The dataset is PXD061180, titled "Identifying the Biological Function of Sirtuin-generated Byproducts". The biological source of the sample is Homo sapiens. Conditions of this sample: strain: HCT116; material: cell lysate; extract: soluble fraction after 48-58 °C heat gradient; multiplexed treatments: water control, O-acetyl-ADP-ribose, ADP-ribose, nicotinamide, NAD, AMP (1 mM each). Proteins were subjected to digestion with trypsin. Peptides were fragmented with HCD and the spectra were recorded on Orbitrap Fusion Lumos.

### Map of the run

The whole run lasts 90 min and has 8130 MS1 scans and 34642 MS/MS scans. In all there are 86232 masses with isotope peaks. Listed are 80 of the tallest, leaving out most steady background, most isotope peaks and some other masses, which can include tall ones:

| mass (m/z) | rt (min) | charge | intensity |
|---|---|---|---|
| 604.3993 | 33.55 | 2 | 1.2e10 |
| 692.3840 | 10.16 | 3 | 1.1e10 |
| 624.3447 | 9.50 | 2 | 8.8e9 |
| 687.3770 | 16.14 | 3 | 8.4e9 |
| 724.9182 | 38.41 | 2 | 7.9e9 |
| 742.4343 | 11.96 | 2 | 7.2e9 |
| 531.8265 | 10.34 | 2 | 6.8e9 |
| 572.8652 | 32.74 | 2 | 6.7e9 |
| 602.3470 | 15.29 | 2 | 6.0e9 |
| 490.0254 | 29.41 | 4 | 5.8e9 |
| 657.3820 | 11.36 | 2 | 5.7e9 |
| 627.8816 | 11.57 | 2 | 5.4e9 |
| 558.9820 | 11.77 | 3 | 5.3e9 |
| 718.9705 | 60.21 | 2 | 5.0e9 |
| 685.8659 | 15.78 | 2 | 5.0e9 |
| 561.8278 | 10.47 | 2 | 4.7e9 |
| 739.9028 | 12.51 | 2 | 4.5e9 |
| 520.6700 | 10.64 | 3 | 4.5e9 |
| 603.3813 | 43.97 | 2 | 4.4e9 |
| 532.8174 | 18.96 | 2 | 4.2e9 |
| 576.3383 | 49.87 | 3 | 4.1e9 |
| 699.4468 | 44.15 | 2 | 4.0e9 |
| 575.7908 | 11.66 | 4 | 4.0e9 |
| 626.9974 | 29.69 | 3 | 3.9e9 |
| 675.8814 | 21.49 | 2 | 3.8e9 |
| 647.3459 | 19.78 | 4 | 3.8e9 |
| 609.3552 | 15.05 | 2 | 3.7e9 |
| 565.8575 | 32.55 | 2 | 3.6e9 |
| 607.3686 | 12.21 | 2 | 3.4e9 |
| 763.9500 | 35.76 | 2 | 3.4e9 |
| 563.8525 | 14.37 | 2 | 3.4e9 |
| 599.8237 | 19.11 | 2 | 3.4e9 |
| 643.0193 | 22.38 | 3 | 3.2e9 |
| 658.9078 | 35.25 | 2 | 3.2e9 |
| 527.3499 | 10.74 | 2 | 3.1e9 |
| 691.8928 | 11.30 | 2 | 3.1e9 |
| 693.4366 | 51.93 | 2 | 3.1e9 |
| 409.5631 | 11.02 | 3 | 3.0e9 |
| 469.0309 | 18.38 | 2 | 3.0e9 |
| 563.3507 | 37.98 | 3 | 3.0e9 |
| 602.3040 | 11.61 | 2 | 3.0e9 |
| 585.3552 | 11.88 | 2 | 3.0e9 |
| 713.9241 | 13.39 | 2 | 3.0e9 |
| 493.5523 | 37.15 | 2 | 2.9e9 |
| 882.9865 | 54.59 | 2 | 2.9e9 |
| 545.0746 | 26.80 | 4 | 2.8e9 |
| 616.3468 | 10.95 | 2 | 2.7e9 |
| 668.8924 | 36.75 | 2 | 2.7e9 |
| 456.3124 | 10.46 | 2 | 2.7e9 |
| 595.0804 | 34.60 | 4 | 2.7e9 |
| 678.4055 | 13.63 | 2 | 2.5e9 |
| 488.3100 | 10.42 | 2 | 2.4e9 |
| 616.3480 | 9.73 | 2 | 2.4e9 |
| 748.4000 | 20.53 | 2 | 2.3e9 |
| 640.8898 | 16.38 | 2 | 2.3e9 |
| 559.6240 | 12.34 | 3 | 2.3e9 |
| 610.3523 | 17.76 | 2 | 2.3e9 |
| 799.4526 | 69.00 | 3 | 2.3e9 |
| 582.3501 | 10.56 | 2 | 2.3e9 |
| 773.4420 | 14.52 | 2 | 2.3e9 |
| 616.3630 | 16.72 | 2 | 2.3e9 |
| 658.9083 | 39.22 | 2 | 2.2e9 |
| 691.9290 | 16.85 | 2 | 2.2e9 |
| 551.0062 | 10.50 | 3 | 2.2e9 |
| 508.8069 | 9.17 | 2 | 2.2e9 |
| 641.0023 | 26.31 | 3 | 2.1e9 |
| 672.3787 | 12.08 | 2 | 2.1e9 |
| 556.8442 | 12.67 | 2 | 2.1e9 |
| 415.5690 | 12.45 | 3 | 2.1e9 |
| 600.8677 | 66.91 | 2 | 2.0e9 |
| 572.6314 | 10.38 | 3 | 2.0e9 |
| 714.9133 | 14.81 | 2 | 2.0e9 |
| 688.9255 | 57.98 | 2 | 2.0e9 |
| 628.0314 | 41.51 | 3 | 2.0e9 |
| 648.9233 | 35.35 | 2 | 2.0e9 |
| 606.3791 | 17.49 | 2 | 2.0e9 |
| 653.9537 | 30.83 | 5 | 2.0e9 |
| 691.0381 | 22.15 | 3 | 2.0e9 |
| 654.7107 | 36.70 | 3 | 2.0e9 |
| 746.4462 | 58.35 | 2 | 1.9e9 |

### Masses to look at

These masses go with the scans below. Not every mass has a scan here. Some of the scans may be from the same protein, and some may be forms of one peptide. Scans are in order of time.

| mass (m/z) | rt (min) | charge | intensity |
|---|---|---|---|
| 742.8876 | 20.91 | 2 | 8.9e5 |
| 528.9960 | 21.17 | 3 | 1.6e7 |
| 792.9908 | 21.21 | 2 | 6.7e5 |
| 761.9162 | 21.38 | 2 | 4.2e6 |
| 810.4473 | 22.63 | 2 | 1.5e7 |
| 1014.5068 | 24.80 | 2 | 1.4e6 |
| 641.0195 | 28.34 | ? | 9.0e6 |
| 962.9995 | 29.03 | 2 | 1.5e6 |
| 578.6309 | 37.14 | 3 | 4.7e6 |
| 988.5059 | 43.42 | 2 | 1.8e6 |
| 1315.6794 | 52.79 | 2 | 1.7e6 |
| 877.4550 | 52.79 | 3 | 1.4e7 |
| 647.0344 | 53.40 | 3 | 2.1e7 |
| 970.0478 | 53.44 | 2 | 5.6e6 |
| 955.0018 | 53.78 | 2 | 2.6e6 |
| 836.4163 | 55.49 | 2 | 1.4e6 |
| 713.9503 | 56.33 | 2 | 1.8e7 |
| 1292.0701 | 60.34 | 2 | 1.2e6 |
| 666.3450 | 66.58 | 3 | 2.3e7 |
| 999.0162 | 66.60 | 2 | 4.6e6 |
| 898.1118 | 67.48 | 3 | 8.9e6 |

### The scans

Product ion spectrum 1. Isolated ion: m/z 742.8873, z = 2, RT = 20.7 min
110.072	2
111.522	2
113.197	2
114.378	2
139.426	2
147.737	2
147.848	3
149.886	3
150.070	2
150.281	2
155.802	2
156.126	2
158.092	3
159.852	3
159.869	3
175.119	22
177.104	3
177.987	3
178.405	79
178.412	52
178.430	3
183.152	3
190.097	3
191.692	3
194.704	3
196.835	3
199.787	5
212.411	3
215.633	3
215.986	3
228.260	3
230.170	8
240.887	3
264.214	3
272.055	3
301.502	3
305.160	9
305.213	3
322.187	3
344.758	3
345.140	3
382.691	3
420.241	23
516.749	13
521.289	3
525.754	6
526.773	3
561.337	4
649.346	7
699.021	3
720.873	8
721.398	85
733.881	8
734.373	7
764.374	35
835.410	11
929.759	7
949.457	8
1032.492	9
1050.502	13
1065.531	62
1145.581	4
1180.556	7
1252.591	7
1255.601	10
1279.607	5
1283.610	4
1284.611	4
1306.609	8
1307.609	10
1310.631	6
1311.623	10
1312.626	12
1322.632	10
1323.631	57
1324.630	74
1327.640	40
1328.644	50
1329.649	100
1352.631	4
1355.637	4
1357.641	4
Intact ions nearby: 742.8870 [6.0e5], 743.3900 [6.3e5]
Fragment annotation:
  175.12 y1
  322.19 y2
  721.40 y6
  1065.53 y9
  420.24 b1
  521.29 b2
  649.35 b3
  764.37 b4
  835.41 b5
  949.46 b6
  1050.50 b7
  158.09 y1-NH3
  305.16 y2-NH3
  1032.49 b7-H2O
  1145.58 b8-H2O
  733.88 precursor-H2O++
  734.37 precursor-NH3++
  345.14 internal-TQD
  305.21 whole tag
ID: (+304.21)-DTQDANTIFR (0.99)

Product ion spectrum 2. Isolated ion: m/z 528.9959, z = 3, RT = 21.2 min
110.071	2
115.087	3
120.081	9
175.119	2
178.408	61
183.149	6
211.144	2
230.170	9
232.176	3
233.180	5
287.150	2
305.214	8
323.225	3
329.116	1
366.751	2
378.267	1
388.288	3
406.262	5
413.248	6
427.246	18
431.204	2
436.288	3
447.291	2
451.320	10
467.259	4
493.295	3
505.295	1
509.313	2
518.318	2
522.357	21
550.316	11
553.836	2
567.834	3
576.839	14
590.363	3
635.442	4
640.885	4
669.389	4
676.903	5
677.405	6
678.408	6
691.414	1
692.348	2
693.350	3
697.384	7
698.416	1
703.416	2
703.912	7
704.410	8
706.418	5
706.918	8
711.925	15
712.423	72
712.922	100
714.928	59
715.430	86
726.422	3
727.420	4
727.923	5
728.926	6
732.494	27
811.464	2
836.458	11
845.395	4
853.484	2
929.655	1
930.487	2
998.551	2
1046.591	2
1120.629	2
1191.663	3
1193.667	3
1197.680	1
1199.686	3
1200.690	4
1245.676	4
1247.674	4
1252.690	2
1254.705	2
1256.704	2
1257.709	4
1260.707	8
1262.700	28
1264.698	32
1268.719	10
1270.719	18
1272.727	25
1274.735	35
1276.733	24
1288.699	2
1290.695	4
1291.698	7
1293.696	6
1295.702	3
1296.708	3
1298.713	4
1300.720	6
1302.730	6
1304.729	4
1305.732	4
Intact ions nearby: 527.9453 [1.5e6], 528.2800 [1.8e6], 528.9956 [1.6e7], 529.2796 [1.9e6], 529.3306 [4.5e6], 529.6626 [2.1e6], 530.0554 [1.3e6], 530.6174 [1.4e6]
Fragment annotation:
  451.32 y1
  522.36 y2
  635.44 y3
  732.49 y4
  366.75 y4++
  590.36 y8++
  406.26 b1
  493.30 b2
  550.32 b3
  697.38 b4
  853.48 b5
  427.25 b5++
  567.83 b8++
  436.29 y5-NH3++
  836.46 b5-NH3
  467.26 b6-NH3++
  1046.59 b7-NH3
  378.27 a1
  669.39 a4
  120.08 imm(F)
  305.21 whole tag
ID: (+304.21)-TSGFRPIAK(+304.21) (0.99)

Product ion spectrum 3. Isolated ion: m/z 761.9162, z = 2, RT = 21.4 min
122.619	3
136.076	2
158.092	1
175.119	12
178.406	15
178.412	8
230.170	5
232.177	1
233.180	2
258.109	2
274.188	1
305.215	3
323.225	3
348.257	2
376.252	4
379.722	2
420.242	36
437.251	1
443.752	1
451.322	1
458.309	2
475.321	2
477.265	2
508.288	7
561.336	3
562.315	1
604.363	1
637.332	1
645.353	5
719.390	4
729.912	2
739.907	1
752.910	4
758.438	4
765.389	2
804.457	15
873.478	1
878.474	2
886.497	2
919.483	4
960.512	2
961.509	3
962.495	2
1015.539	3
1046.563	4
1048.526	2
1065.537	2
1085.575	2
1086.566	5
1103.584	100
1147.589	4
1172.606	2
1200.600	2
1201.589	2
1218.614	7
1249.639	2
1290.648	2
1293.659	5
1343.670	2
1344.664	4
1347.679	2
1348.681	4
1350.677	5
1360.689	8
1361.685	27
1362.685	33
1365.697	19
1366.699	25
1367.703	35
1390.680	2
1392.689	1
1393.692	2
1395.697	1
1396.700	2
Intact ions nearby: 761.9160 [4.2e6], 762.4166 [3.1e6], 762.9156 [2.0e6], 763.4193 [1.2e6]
Fragment annotation:
  175.12 y1
  274.19 y2
  437.25 y3
  508.29 y4
  637.33 y5
  765.39 y6
  878.47 y7
  1046.56 y9
  1103.58 y10
  420.24 b1
  477.27 b2
  645.35 b4
  758.44 b5
  886.50 b6
  1015.54 b7
  1086.57 b8
  1249.64 b9
  158.09 y1-NH3
  1085.58 y10-H2O
  752.91 precursor-H2O++
  258.11 internal-QE
  136.08 imm(Y)
  305.22 whole tag
ID: (+304.21)-N(+0.98)GPALQEAYVR (0.99)

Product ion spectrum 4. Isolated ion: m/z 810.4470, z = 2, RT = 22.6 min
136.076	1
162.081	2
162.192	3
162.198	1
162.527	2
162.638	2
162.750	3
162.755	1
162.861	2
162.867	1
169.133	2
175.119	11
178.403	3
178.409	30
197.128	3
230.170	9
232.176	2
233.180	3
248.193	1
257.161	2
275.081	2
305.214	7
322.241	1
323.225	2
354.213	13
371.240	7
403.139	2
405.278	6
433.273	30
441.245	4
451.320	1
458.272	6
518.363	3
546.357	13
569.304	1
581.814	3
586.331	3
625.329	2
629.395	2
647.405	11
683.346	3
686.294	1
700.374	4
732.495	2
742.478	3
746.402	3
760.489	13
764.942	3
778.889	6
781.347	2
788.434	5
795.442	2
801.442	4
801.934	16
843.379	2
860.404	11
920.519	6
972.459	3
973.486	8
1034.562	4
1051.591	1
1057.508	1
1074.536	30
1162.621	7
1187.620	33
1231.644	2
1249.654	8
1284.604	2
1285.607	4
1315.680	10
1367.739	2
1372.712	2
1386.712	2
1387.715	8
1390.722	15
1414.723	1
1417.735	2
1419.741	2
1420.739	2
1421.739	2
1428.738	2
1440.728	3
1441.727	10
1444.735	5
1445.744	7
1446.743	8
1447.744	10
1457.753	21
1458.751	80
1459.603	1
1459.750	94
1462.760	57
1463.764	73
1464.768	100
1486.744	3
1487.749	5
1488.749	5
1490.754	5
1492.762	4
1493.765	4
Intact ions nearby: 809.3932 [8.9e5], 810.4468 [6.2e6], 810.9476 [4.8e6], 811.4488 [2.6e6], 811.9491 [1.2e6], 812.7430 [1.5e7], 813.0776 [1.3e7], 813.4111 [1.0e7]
Fragment annotation:
  175.12 y1
  371.24 y3
  458.27 y4
  586.33 y5
  700.37 y6
  860.40 y7
  973.49 y8
  1074.54 y9
  1187.62 y10
  433.27 b1
  546.36 b2
  647.41 b3
  760.49 b4
  920.52 b5
  1034.56 b6
  1162.62 b7
  1249.65 b8
  257.16 y2-NH3
  354.21 y3-NH3
  441.25 y4-NH3
  569.30 y5-NH3
  683.35 y6-NH3
  843.38 y7-NH3
  1057.51 y9-NH3
  629.40 b3-H2O
  742.48 b4-H2O
  1231.64 b8-H2O
  1428.74 b10-NH3
  405.28 a1
  518.36 a2
  732.50 a4
  801.44 precursor-H2O++
  801.93 precursor-NH3++
  403.14 internal-C(+57.02)NQ
  305.21 whole tag
ID: (+304.21)-QITIC(+57.02)NQSPVR (0.99)

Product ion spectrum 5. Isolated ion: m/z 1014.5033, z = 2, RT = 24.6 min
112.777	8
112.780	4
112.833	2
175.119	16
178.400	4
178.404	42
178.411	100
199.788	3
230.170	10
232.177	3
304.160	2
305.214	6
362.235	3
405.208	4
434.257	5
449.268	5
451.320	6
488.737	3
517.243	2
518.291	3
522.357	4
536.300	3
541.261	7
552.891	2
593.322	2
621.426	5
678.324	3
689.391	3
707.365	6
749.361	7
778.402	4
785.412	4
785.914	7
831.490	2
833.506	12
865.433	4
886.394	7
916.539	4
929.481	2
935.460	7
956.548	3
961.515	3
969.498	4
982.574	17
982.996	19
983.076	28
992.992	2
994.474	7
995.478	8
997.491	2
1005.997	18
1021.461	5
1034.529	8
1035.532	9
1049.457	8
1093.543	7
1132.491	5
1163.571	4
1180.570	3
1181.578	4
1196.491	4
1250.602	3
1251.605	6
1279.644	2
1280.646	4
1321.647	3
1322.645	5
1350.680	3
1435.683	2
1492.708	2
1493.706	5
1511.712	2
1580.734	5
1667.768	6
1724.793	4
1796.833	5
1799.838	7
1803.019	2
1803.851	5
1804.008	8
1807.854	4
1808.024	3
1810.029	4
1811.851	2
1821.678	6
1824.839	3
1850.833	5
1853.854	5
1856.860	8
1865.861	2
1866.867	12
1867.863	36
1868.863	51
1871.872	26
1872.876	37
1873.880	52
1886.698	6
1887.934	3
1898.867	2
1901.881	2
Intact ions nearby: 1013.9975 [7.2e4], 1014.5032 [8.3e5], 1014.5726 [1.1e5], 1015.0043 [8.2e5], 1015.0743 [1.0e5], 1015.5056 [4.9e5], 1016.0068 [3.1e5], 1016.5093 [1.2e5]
Fragment annotation:
  175.12 y1
  304.16 y2
  405.21 y3
  518.29 y4
  678.32 y5
  749.36 y6
  935.46 y8
  1034.53 y9
  1163.57 y10
  1250.60 y11
  1321.65 y12
  1435.68 y13
  1492.71 y14
  362.24 b1
  449.27 b2
  536.30 b3
  593.32 b4
  707.37 b5
  778.40 b6
  865.43 b7
  994.47 b8
  1093.54 b9
  1180.57 b10
  1279.64 b11
  1350.68 b12
  1006.00 precursor-NH3++
  305.21 whole tag
  995.48 b8 iso1
  1035.53 y9 iso1
  1181.58 b10 iso1
  1280.65 b11 iso1
ID: (+304.21)-GSSGNASEVSVAC(+57.02)LTER (0.99)

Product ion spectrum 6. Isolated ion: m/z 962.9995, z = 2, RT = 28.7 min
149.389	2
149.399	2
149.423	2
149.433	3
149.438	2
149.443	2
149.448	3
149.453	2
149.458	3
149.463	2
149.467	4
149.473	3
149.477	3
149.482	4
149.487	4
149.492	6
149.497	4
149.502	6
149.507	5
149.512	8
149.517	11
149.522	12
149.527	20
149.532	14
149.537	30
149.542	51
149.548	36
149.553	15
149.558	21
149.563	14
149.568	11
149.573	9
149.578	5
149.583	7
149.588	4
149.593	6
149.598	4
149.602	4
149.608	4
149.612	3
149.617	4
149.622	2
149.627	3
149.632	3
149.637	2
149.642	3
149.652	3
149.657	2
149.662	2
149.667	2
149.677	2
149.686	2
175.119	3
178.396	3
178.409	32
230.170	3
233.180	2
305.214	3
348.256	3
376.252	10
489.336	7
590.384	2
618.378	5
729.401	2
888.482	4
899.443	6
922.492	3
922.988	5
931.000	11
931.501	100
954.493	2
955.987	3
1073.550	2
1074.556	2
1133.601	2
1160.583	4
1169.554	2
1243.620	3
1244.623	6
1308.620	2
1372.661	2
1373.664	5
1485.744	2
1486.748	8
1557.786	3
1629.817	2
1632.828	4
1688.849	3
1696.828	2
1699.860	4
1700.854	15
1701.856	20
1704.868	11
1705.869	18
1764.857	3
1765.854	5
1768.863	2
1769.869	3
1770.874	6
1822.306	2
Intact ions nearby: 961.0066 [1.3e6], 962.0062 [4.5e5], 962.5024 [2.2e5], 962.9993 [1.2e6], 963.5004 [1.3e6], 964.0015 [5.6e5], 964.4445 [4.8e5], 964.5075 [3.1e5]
Fragment annotation:
  175.12 y1
  729.40 y6
  1073.55 y9
  1160.58 y10
  376.25 b1
  489.34 b2
  618.38 b3
  1243.62 y11-CH4SO
  1372.66 y12-CH4SO
  1485.74 y13-CH4SO
  348.26 a1
  590.38 a3
  931.00 precursor-CH4SO++
  954.49 precursor-NH3++
  305.21 whole tag
  1074.56 y9 iso1
ID: (+304.21)-ALEM(+15.99)SC(+57.02)AIQNQLAR (0.90)

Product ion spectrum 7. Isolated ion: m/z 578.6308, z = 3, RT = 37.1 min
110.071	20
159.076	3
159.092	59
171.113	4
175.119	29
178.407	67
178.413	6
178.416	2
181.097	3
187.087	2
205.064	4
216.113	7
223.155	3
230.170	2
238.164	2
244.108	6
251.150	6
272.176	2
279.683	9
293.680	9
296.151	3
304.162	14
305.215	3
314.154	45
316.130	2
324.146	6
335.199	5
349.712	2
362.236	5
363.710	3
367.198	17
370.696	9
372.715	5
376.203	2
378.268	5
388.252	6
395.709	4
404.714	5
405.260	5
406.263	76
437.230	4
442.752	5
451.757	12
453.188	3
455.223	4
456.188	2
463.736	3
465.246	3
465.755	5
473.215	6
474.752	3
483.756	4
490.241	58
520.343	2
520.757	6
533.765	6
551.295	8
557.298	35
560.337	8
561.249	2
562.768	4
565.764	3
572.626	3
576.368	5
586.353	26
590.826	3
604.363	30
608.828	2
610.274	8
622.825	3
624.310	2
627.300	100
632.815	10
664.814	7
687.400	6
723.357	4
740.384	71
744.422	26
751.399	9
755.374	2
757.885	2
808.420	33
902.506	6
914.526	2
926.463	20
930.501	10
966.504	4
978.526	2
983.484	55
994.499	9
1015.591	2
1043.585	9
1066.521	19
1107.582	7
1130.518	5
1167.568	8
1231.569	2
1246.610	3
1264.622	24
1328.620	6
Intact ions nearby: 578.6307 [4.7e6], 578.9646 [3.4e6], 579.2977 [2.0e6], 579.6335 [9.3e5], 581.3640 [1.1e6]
Fragment annotation:
  175.12 y1
  304.16 y2
  490.24 y3
  627.30 y4
  314.15 y4++
  740.38 y5
  370.70 y5++
  926.46 y6
  463.74 y6++
  983.48 y7
  1130.52 y8
  565.76 y8++
  1231.57 y9
  1328.62 y10
  664.81 y10++
  406.26 b1
  604.36 b3
  751.40 b4
  808.42 b5
  994.50 b6
  1107.58 b7
  622.83 b8++
  473.22 y3-NH3
  610.27 y4-NH3
  723.36 y5-NH3
  455.22 y6-NH3++
  1066.52 y8-CH4SO
  533.77 y8-CH4SO++
  1167.57 y9-CH4SO
  1264.62 y10-CH4SO
  632.82 y10-CH4SO++
  586.35 b3-H2O
  687.40 b4-CH4SO
  744.42 b5-CH4SO
  930.50 b6-CH4SO
  1043.59 b7-CH4SO
  378.27 a1
  576.37 a3
  966.50 a6
  557.30 precursor-CH4SO+++
  572.63 precursor-H2O+++
  205.06 internal-M(+15.99)G
  216.11 internal-GW-CO
  223.16 internal-LH-CO
  244.11 internal-GW
  251.15 internal-LH
  296.15 internal-HW-CO
  316.13 internal-WE
  324.15 internal-HW
  437.23 internal-WLH
  453.19 internal-HWE
  110.07 imm(H)
  159.09 imm(W)
  305.22 whole tag
ID: (+304.21)-TPTM(+15.99)GWLHWER (0.99)

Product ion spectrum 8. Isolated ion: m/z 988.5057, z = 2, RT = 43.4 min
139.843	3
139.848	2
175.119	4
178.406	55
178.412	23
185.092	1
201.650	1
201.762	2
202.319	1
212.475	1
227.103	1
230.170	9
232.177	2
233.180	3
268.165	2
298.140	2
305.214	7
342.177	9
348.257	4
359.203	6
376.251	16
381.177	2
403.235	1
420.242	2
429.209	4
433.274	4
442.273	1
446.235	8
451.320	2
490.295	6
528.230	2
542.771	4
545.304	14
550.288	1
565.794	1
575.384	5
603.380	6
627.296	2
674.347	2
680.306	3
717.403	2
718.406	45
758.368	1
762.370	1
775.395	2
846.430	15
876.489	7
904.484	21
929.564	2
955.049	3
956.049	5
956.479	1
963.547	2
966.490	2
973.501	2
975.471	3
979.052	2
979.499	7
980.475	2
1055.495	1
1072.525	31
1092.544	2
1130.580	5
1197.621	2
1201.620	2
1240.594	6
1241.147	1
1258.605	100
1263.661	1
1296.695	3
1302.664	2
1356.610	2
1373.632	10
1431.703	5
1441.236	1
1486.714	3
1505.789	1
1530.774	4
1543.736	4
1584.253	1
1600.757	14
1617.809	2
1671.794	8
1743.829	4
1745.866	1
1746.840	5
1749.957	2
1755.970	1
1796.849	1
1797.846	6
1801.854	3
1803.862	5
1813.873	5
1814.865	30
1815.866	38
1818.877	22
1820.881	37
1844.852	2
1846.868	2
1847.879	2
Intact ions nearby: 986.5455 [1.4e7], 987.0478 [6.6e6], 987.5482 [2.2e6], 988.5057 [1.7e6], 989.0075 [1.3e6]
Fragment annotation:
  175.12 y1
  359.20 y3
  446.24 y4
  545.30 y5
  674.35 y6
  775.40 y7
  846.43 y8
  975.47 y9
  1072.53 y10
  1258.61 y11
  1373.63 y12
  1486.71 y13
  1543.74 y14
  1600.76 y15
  376.25 b1
  433.27 b2
  490.30 b3
  603.38 b4
  718.41 b5
  904.48 b6
  1130.58 b8
  1201.62 b9
  1302.66 b10
  1431.70 b11
  1530.77 b12
  1617.81 b13
  342.18 y3-NH3
  429.21 y4-NH3
  758.37 y7-NH3
  1055.50 y10-NH3
  1240.59 y11-H2O
  1356.61 y12-NH3
  348.26 a1
  575.38 a4
  876.49 a6
  979.50 precursor-H2O++
  185.09 internal-SP
  227.10 internal-PE
  298.14 internal-PEA
  528.23 internal-PEATE
  627.30 internal-PEATEV
  305.21 whole tag
ID: (+304.21)-AGGLDWPEATEVSPSR (0.99)

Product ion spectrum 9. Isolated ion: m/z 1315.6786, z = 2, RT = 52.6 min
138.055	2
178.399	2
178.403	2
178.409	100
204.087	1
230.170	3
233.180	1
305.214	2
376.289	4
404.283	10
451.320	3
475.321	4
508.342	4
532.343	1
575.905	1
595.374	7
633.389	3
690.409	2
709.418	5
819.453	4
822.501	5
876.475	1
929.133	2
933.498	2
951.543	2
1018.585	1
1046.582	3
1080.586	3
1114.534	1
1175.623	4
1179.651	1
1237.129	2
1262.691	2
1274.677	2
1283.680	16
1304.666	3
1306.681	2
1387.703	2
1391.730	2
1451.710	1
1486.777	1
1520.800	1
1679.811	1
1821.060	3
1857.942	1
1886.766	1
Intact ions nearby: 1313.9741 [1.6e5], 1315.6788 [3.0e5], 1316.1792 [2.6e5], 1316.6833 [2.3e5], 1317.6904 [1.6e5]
Fragment annotation:
  451.32 y1
  508.34 y2
  595.37 y3
  709.42 y4
  822.50 y5
  951.54 y6
  1080.59 y7
  1179.65 y8
  404.28 b1
  475.32 b2
  532.34 b3
  633.39 b4
  690.41 b5
  819.45 b6
  876.48 b7
  933.50 b8
  1046.58 b9
  1175.62 b10
  1304.67 b11
  1451.71 b12
  1679.81 b14
  1262.69 y9-CH4SO
  1391.73 y10-CH4SO
  1387.70 b12-CH4SO
  1486.78 b13-CH4SO
  1857.94 b16-CH4SO
  376.29 a1
  1018.59 a9
  1283.68 precursor-CH4SO++
  1306.68 precursor-H2O++
  305.21 whole tag
ID: (+304.21)-VAGTGEGGLEEM(+15.99)VEELNSGK(+304.21) (0.99)

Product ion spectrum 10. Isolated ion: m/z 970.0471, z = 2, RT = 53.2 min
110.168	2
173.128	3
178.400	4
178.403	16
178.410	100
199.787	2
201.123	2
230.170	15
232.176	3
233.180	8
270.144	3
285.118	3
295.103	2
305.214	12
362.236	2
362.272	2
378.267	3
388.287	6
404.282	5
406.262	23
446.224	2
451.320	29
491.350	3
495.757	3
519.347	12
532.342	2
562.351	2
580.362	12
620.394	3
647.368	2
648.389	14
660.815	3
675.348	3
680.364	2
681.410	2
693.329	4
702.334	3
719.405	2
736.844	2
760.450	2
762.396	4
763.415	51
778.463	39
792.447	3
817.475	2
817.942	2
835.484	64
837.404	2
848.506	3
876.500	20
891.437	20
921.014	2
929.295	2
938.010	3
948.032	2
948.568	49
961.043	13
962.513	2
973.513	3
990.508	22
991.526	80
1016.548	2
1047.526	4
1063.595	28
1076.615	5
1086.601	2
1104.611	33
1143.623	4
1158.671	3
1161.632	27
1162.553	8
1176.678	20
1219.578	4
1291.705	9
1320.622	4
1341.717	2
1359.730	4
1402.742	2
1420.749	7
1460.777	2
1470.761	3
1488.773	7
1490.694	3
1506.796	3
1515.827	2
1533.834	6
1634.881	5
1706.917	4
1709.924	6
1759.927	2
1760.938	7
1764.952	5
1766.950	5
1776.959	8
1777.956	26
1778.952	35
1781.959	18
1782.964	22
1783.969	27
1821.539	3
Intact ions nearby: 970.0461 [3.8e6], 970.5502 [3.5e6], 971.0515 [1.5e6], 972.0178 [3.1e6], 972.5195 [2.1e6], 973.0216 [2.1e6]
Fragment annotation:
  451.32 y1
  580.36 y2
  681.41 y3
  778.46 y4
  835.48 y5
  948.57 y6
  1063.60 y7
  1176.68 y8
  1291.71 y9
  1420.75 y10
  1533.83 y11
  406.26 b1
  519.35 b2
  648.39 b3
  763.42 b4
  876.50 b5
  991.53 b6
  1104.61 b7
  1161.63 b8
  1359.73 b10
  1488.77 b11
  562.35 y2-H2O
  760.45 y4-H2O
  817.48 y5-H2O
  1158.67 y8-H2O
  1402.74 y10-H2O
  1515.83 y11-H2O
  973.51 b6-H2O
  1086.60 b7-H2O
  1143.62 b8-H2O
  1341.72 b10-H2O
  1470.76 b11-H2O
  378.27 a1
  491.35 a2
  620.39 a3
  848.51 a5
  1076.62 a7
  1460.78 a11
  961.04 precursor-H2O++
  305.21 whole tag
ID: (+304.21)-TLEDIDLGPTEK(+304.21) (0.99)

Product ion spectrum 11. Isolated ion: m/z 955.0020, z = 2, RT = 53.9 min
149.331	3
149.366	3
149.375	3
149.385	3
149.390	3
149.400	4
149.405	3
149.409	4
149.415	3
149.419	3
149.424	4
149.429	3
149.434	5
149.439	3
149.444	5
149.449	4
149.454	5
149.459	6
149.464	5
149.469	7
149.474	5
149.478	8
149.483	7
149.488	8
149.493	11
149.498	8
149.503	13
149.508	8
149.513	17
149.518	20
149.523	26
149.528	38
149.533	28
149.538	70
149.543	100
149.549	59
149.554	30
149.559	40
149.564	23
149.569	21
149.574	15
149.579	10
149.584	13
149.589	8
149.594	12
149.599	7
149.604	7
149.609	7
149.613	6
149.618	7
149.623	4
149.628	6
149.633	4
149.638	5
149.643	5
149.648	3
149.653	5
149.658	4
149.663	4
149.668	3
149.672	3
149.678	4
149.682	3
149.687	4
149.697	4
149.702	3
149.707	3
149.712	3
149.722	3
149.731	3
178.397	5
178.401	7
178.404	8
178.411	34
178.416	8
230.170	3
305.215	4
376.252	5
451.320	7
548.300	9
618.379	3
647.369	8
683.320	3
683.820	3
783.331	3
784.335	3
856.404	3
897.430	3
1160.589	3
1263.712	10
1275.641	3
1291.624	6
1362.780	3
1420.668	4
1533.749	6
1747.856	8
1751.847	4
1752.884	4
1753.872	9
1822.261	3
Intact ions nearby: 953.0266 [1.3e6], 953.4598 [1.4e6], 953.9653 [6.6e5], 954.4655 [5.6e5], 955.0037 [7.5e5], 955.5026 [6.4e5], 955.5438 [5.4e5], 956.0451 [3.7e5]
Against scan 6, this peptide measures about 16.00 Da lighter. Recurring here: scan 6's b1, b3 and y10.
Fragment annotation:
  1160.59 y10
  1291.62 y11
  1420.67 y12
  1533.75 y13
  376.25 b1
  618.38 b3
  305.22 whole tag
ID: (+304.21)-ALEMSC(+57.02)AIQNQLAR (0.90)
Probably mixed in: (+304.21)-QDVPSSLEDALK(+304.21) (2+, m/z 955.54): y1 451.32, b2 548.30, b3 647.37, y9 1263.71, b9 1275.64, y10 1362.78

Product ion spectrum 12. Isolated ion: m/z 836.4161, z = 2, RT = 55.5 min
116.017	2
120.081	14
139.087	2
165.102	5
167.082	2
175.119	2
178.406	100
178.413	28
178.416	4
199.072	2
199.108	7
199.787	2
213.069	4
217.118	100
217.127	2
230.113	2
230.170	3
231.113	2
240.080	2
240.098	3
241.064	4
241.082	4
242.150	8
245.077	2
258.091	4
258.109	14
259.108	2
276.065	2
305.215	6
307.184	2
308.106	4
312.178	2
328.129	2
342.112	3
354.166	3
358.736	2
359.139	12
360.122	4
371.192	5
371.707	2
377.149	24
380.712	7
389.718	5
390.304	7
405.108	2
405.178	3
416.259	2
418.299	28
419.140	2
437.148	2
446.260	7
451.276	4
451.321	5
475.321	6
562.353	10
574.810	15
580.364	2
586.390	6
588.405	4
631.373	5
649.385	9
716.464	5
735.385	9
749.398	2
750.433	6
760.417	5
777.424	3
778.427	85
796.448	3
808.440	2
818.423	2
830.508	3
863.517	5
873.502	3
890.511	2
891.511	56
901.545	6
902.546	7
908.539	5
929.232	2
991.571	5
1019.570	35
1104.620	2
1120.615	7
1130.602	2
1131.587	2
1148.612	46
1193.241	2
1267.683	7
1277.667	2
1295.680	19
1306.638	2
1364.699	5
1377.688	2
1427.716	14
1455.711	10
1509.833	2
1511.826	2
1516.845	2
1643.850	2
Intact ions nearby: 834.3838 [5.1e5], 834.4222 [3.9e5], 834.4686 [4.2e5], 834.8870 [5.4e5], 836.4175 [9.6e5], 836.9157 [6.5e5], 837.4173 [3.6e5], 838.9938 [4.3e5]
Fragment annotation:
  217.12 y2
  377.15 y3
  418.30 b1
  475.32 b2
  562.35 b3
  649.39 b4
  778.43 b5
  891.51 b6
  1019.57 b7
  1148.61 b8
  1295.68 b9
  1455.71 b10
  199.11 y2-H2O
  359.14 y3-H2O
  631.37 b4-H2O
  760.42 b5-H2O
  873.50 b6-H2O
  1130.60 b8-H2O
  1131.59 b8-NH3
  1277.67 b9-H2O
  390.30 a1
  750.43 a5
  863.52 a6
  991.57 a7
  1120.62 a8
  1267.68 a9
  1427.72 a10
  230.11 internal-QE-CO
  240.10 internal-QE-H2O
  242.15 internal-LQ
  258.09 internal-C(+57.02)P
  258.11 internal-QE
  308.11 internal-FC(+57.02)
  371.19 internal-ELQ
  405.18 internal-QEF
  419.14 internal-EFC(+57.02)-H2O
  437.15 internal-EFC(+57.02)
  120.08 imm(F)
  305.22 whole tag
ID: (+304.21)-IGSSELQEFC(+57.02)PT (0.99)

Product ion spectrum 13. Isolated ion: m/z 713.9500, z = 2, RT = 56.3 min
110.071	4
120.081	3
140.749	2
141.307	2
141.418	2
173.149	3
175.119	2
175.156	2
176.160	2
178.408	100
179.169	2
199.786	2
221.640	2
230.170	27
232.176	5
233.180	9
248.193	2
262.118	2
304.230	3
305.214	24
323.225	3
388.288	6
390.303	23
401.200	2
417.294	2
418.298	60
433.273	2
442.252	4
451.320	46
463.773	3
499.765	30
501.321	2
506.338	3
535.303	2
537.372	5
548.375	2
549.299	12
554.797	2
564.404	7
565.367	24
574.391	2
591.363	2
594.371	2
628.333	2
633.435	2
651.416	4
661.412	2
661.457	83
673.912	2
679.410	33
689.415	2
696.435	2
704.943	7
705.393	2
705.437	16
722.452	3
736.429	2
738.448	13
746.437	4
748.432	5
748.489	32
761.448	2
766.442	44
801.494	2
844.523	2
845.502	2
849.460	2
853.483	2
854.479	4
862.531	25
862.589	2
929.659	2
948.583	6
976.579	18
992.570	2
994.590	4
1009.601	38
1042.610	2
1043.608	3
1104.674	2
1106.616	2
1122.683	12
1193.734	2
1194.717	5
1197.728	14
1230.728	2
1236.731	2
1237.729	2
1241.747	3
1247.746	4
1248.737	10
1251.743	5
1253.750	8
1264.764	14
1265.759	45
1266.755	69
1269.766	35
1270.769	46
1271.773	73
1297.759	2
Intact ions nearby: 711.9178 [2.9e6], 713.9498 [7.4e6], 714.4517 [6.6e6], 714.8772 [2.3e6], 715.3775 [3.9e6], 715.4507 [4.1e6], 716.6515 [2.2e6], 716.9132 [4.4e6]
Fragment annotation:
  451.32 y1
  564.40 y2
  661.46 y3
  748.49 y4
  862.53 y5
  1009.60 y6
  418.30 b1
  565.37 b2
  679.41 b3
  766.44 b4
  976.58 b6
  844.52 y5-H2O
  845.50 y5-NH3
  992.57 y6-NH3
  748.43 b4-H2O
  390.30 a1
  537.37 a2
  651.42 a3
  738.45 a4
  948.58 a6
  704.94 precursor-H2O++
  705.44 precursor-NH3++
  262.12 internal-FN
  120.08 imm(F)
  305.21 whole tag
ID: (+304.21)-LFNSPLK(+304.21) (0.99)

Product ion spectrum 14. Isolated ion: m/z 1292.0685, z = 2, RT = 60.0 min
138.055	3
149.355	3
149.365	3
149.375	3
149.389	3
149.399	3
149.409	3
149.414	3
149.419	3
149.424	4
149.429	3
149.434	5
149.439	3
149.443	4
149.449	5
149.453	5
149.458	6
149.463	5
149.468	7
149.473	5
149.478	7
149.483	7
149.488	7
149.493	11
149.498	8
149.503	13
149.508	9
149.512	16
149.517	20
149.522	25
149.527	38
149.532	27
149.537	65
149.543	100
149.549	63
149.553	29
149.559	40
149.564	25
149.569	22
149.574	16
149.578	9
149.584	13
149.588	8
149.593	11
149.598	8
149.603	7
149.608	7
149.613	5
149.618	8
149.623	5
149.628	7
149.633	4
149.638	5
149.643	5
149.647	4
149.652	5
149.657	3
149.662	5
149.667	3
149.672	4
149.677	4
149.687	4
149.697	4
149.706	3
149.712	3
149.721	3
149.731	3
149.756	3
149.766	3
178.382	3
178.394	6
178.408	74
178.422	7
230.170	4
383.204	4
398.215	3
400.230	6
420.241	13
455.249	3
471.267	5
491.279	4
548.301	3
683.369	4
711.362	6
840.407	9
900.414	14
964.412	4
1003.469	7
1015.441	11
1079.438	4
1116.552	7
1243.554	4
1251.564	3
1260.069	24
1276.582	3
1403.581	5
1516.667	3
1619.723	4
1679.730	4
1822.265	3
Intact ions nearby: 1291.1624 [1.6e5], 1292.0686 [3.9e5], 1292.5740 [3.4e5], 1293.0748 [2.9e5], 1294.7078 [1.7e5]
Fragment annotation:
  400.23 y3
  471.27 y4
  964.41 y7
  1079.44 y8
  420.24 b1
  491.28 b2
  548.30 b3
  711.36 b4
  840.41 b5
  1003.47 b6
  1116.55 b7
  1276.58 b8
  1619.72 b11
  383.20 y3-NH3
  900.41 y7-CH4SO
  1015.44 y8-CH4SO
  1243.55 y10-CH4SO
  1403.58 y11-CH4SO
  1516.67 y12-CH4SO
  1679.73 y13-CH4SO
  683.37 a4
  1260.07 precursor-CH4SO++
ID: (+304.21)-DAGYEYLC(+57.02)IDDC(+57.02)WM(+15.99)APQR (0.90)

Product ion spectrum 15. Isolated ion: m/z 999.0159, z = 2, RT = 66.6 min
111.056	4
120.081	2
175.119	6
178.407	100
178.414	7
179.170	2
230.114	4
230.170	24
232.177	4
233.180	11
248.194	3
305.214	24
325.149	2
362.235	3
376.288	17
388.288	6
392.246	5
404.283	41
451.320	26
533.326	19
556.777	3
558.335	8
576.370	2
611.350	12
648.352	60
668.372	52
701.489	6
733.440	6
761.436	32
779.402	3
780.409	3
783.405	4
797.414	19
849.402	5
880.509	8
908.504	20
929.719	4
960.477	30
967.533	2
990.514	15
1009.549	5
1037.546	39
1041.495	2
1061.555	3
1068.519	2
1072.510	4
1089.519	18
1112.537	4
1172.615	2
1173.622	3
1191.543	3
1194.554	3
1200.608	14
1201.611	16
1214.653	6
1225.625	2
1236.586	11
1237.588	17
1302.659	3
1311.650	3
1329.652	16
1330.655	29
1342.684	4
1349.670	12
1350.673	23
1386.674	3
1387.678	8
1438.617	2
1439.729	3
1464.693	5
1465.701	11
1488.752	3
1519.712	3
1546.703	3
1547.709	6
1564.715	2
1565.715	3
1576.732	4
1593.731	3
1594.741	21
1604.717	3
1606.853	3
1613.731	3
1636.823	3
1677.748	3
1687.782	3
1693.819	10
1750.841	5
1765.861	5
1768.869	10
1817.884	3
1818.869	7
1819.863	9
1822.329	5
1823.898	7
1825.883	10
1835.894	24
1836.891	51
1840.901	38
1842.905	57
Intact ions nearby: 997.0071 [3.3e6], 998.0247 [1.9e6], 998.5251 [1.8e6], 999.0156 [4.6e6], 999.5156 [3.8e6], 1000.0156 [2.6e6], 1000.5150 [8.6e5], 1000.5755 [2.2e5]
Fragment annotation:
  451.32 y1
  611.35 y2
  668.37 y3
  797.41 y4
  960.48 y5
  1089.52 y6
  1236.59 y7
  1349.67 y8
  1464.69 y9
  1593.73 y10
  404.28 b1
  533.33 b2
  648.35 b3
  761.44 b4
  908.50 b5
  1037.55 b6
  1200.61 b7
  1329.65 b8
  1386.67 b9
  1546.70 b10
  779.40 y4-H2O
  1311.65 b8-H2O
  376.29 a1
  733.44 a4
  880.51 a5
  1009.55 a6
  1172.62 a7
  120.08 imm(F)
  305.21 whole tag
  1201.61 b7 iso1
ID: (+304.21)-VEDLFEYEGC(+57.02)K(+304.21) (0.99)

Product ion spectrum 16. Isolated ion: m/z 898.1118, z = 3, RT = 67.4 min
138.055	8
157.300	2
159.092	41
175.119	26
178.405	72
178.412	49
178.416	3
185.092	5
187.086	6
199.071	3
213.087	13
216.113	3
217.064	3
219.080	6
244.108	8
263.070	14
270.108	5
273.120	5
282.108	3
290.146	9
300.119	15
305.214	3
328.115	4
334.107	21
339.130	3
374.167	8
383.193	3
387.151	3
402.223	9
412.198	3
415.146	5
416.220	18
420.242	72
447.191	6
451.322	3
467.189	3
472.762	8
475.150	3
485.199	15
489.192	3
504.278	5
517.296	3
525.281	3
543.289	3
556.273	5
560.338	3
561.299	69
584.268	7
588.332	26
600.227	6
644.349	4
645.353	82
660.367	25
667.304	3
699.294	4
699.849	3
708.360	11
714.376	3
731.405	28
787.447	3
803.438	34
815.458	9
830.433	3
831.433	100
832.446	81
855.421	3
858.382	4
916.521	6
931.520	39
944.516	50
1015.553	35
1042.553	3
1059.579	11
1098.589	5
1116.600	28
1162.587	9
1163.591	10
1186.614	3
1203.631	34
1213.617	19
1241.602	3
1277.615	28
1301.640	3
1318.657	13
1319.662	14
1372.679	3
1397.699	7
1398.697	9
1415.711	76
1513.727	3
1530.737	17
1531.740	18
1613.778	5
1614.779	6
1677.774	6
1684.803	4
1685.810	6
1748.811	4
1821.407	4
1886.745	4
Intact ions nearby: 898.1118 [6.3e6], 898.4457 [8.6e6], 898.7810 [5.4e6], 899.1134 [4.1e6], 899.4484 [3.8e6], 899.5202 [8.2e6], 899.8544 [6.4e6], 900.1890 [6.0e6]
Fragment annotation:
  175.12 y1
  290.15 y2
  504.28 y4
  561.30 y5
  660.37 y6
  731.41 y7
  832.45 y8
  931.52 y9
  1059.58 y10
  1116.60 y11
  1203.63 y12
  1318.66 y13
  1415.71 y14
  708.36 y14++
  1530.74 y15
  1677.77 y16
  1748.81 y17
  420.24 b1
  517.30 b2
  588.33 b3
  645.35 b4
  831.43 b5
  944.52 b6
  1015.55 b7
  1162.59 b8
  1277.62 b9
  273.12 y2-NH3
  543.29 y5-H2O
  714.38 y7-NH3
  1042.55 y10-NH3
  1098.59 y11-H2O
  1186.61 y12-NH3
  1301.64 y13-NH3
  1397.70 y14-H2O
  1398.70 y14-NH3
  699.85 y14-NH3++
  1613.78 y16-CH4SO
  1684.80 y17-CH4SO
  1213.62 b9-CH4SO
  560.34 a3
  803.44 a5
  916.52 a6
  185.09 internal-DP-CO
  213.09 internal-DP
  216.11 internal-GW-CO
  219.08 internal-AM(+15.99)
  244.11 internal-GW
  263.07 internal-M(+15.99)D
  282.11 internal-PDS-H2O
  300.12 internal-PDS
  328.12 internal-DPD
  334.11 internal-AM(+15.99)D
  412.20 internal-PAGW
  415.15 internal-DPDS
  447.19 internal-LAM(+15.99)D
  475.15 internal-M(+15.99)DPD
  485.20 internal-PDSGQ
  525.28 internal-PAGWL
  584.27 internal-PDSGQV
  159.09 imm(W)
  305.21 whole tag
  1163.59 b8 iso1
  1319.66 y13 iso1
  1531.74 y15 iso1
  1614.78 y16-CH4SO iso1
  1685.81 y17-CH4SO iso1
ID: (+304.21)-DPAGWLAM(+15.99)DPDSGQVTAVGTLDR (0.99)

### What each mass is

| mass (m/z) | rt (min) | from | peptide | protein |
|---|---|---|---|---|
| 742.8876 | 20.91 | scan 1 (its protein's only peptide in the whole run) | (+304.21)-DTQDANTIFR | RASA2 (rests on one peptide) |
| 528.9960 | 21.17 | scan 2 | (+304.21)-TSGFRPIAK(+304.21) | PKP3 |
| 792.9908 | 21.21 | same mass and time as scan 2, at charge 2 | (+304.21)-TSGFRPIAK(+304.21) | PKP3 |
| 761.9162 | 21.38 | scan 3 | (+304.21)-N(+0.98)GPALQEAYVR | DBNL |
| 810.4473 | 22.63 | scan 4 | (+304.21)-QITIC(+57.02)NQSPVR | CDH3 |
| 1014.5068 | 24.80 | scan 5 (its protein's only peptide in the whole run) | (+304.21)-GSSGNASEVSVAC(+57.02)LTER | SPECC1L (rests on one peptide) |
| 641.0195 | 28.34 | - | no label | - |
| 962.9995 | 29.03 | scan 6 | (+304.21)-ALEM(+15.99)SC(+57.02)AIQNQLAR | BARGIN (or a close relative) |
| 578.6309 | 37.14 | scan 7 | (+304.21)-TPTM(+15.99)GWLHWER | GLA |
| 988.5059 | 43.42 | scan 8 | (+304.21)-AGGLDWPEATEVSPSR | PKP3 |
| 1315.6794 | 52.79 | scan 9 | (+304.21)-VAGTGEGGLEEM(+15.99)VEELNSGK(+304.21) | DBNL |
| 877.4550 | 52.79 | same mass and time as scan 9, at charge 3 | (+304.21)-VAGTGEGGLEEM(+15.99)VEELNSGK(+304.21) | DBNL |
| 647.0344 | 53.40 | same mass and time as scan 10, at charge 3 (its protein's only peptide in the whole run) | (+304.21)-TLEDIDLGPTEK(+304.21) | CLYBL (rests on one peptide) |
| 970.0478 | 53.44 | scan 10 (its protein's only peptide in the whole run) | (+304.21)-TLEDIDLGPTEK(+304.21) | CLYBL (rests on one peptide) |
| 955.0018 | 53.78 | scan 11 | (+304.21)-ALEMSC(+57.02)AIQNQLAR | BARGIN (or a close relative) |
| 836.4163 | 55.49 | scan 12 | (+304.21)-IGSSELQEFC(+57.02)PT | SLC39A14 |
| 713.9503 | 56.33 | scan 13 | (+304.21)-LFNSPLK(+304.21) | CDK8 (or a close relative) |
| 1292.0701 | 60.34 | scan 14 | (+304.21)-DAGYEYLC(+57.02)IDDC(+57.02)WM(+15.99)APQR | GLA |
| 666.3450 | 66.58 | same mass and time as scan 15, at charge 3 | (+304.21)-VEDLFEYEGC(+57.02)K(+304.21) | CDK8 (or a close relative) |
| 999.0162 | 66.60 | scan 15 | (+304.21)-VEDLFEYEGC(+57.02)K(+304.21) | CDK8 (or a close relative) |
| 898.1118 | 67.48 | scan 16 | (+304.21)-DPAGWLAM(+15.99)DPDSGQVTAVGTLDR | CDH3 |

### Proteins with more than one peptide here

- Scans 2 and 8: 2 peptides of Plakophilin-3 (PKP3, Q9Y446). These scans cover residues 103-111 and 226-241 of its 797 residues.
- Scans 3 and 9: 2 peptides of Drebrin-like protein (DBNL, Q9UJU6). These scans cover residues 8-18 and 42-61 of its 430 residues.
- Scans 4 and 16: 2 peptides of Cadherin-3 (CDH3, P22223). These scans cover residues 481-503 and 552-562 of its 829 residues.
- Scans 7 and 14: 2 peptides of Alpha-galactosidase A (GLA, P06280). These scans cover residues 39-49 and 83-100 of its 429 residues.
- Scans 13 and 15: 2 peptides of Cyclin-dependent kinase 8 (CDK8, P49336). These scans cover residues 16-26 and 179-185 of its 464 residues. Each could also come from a close relative.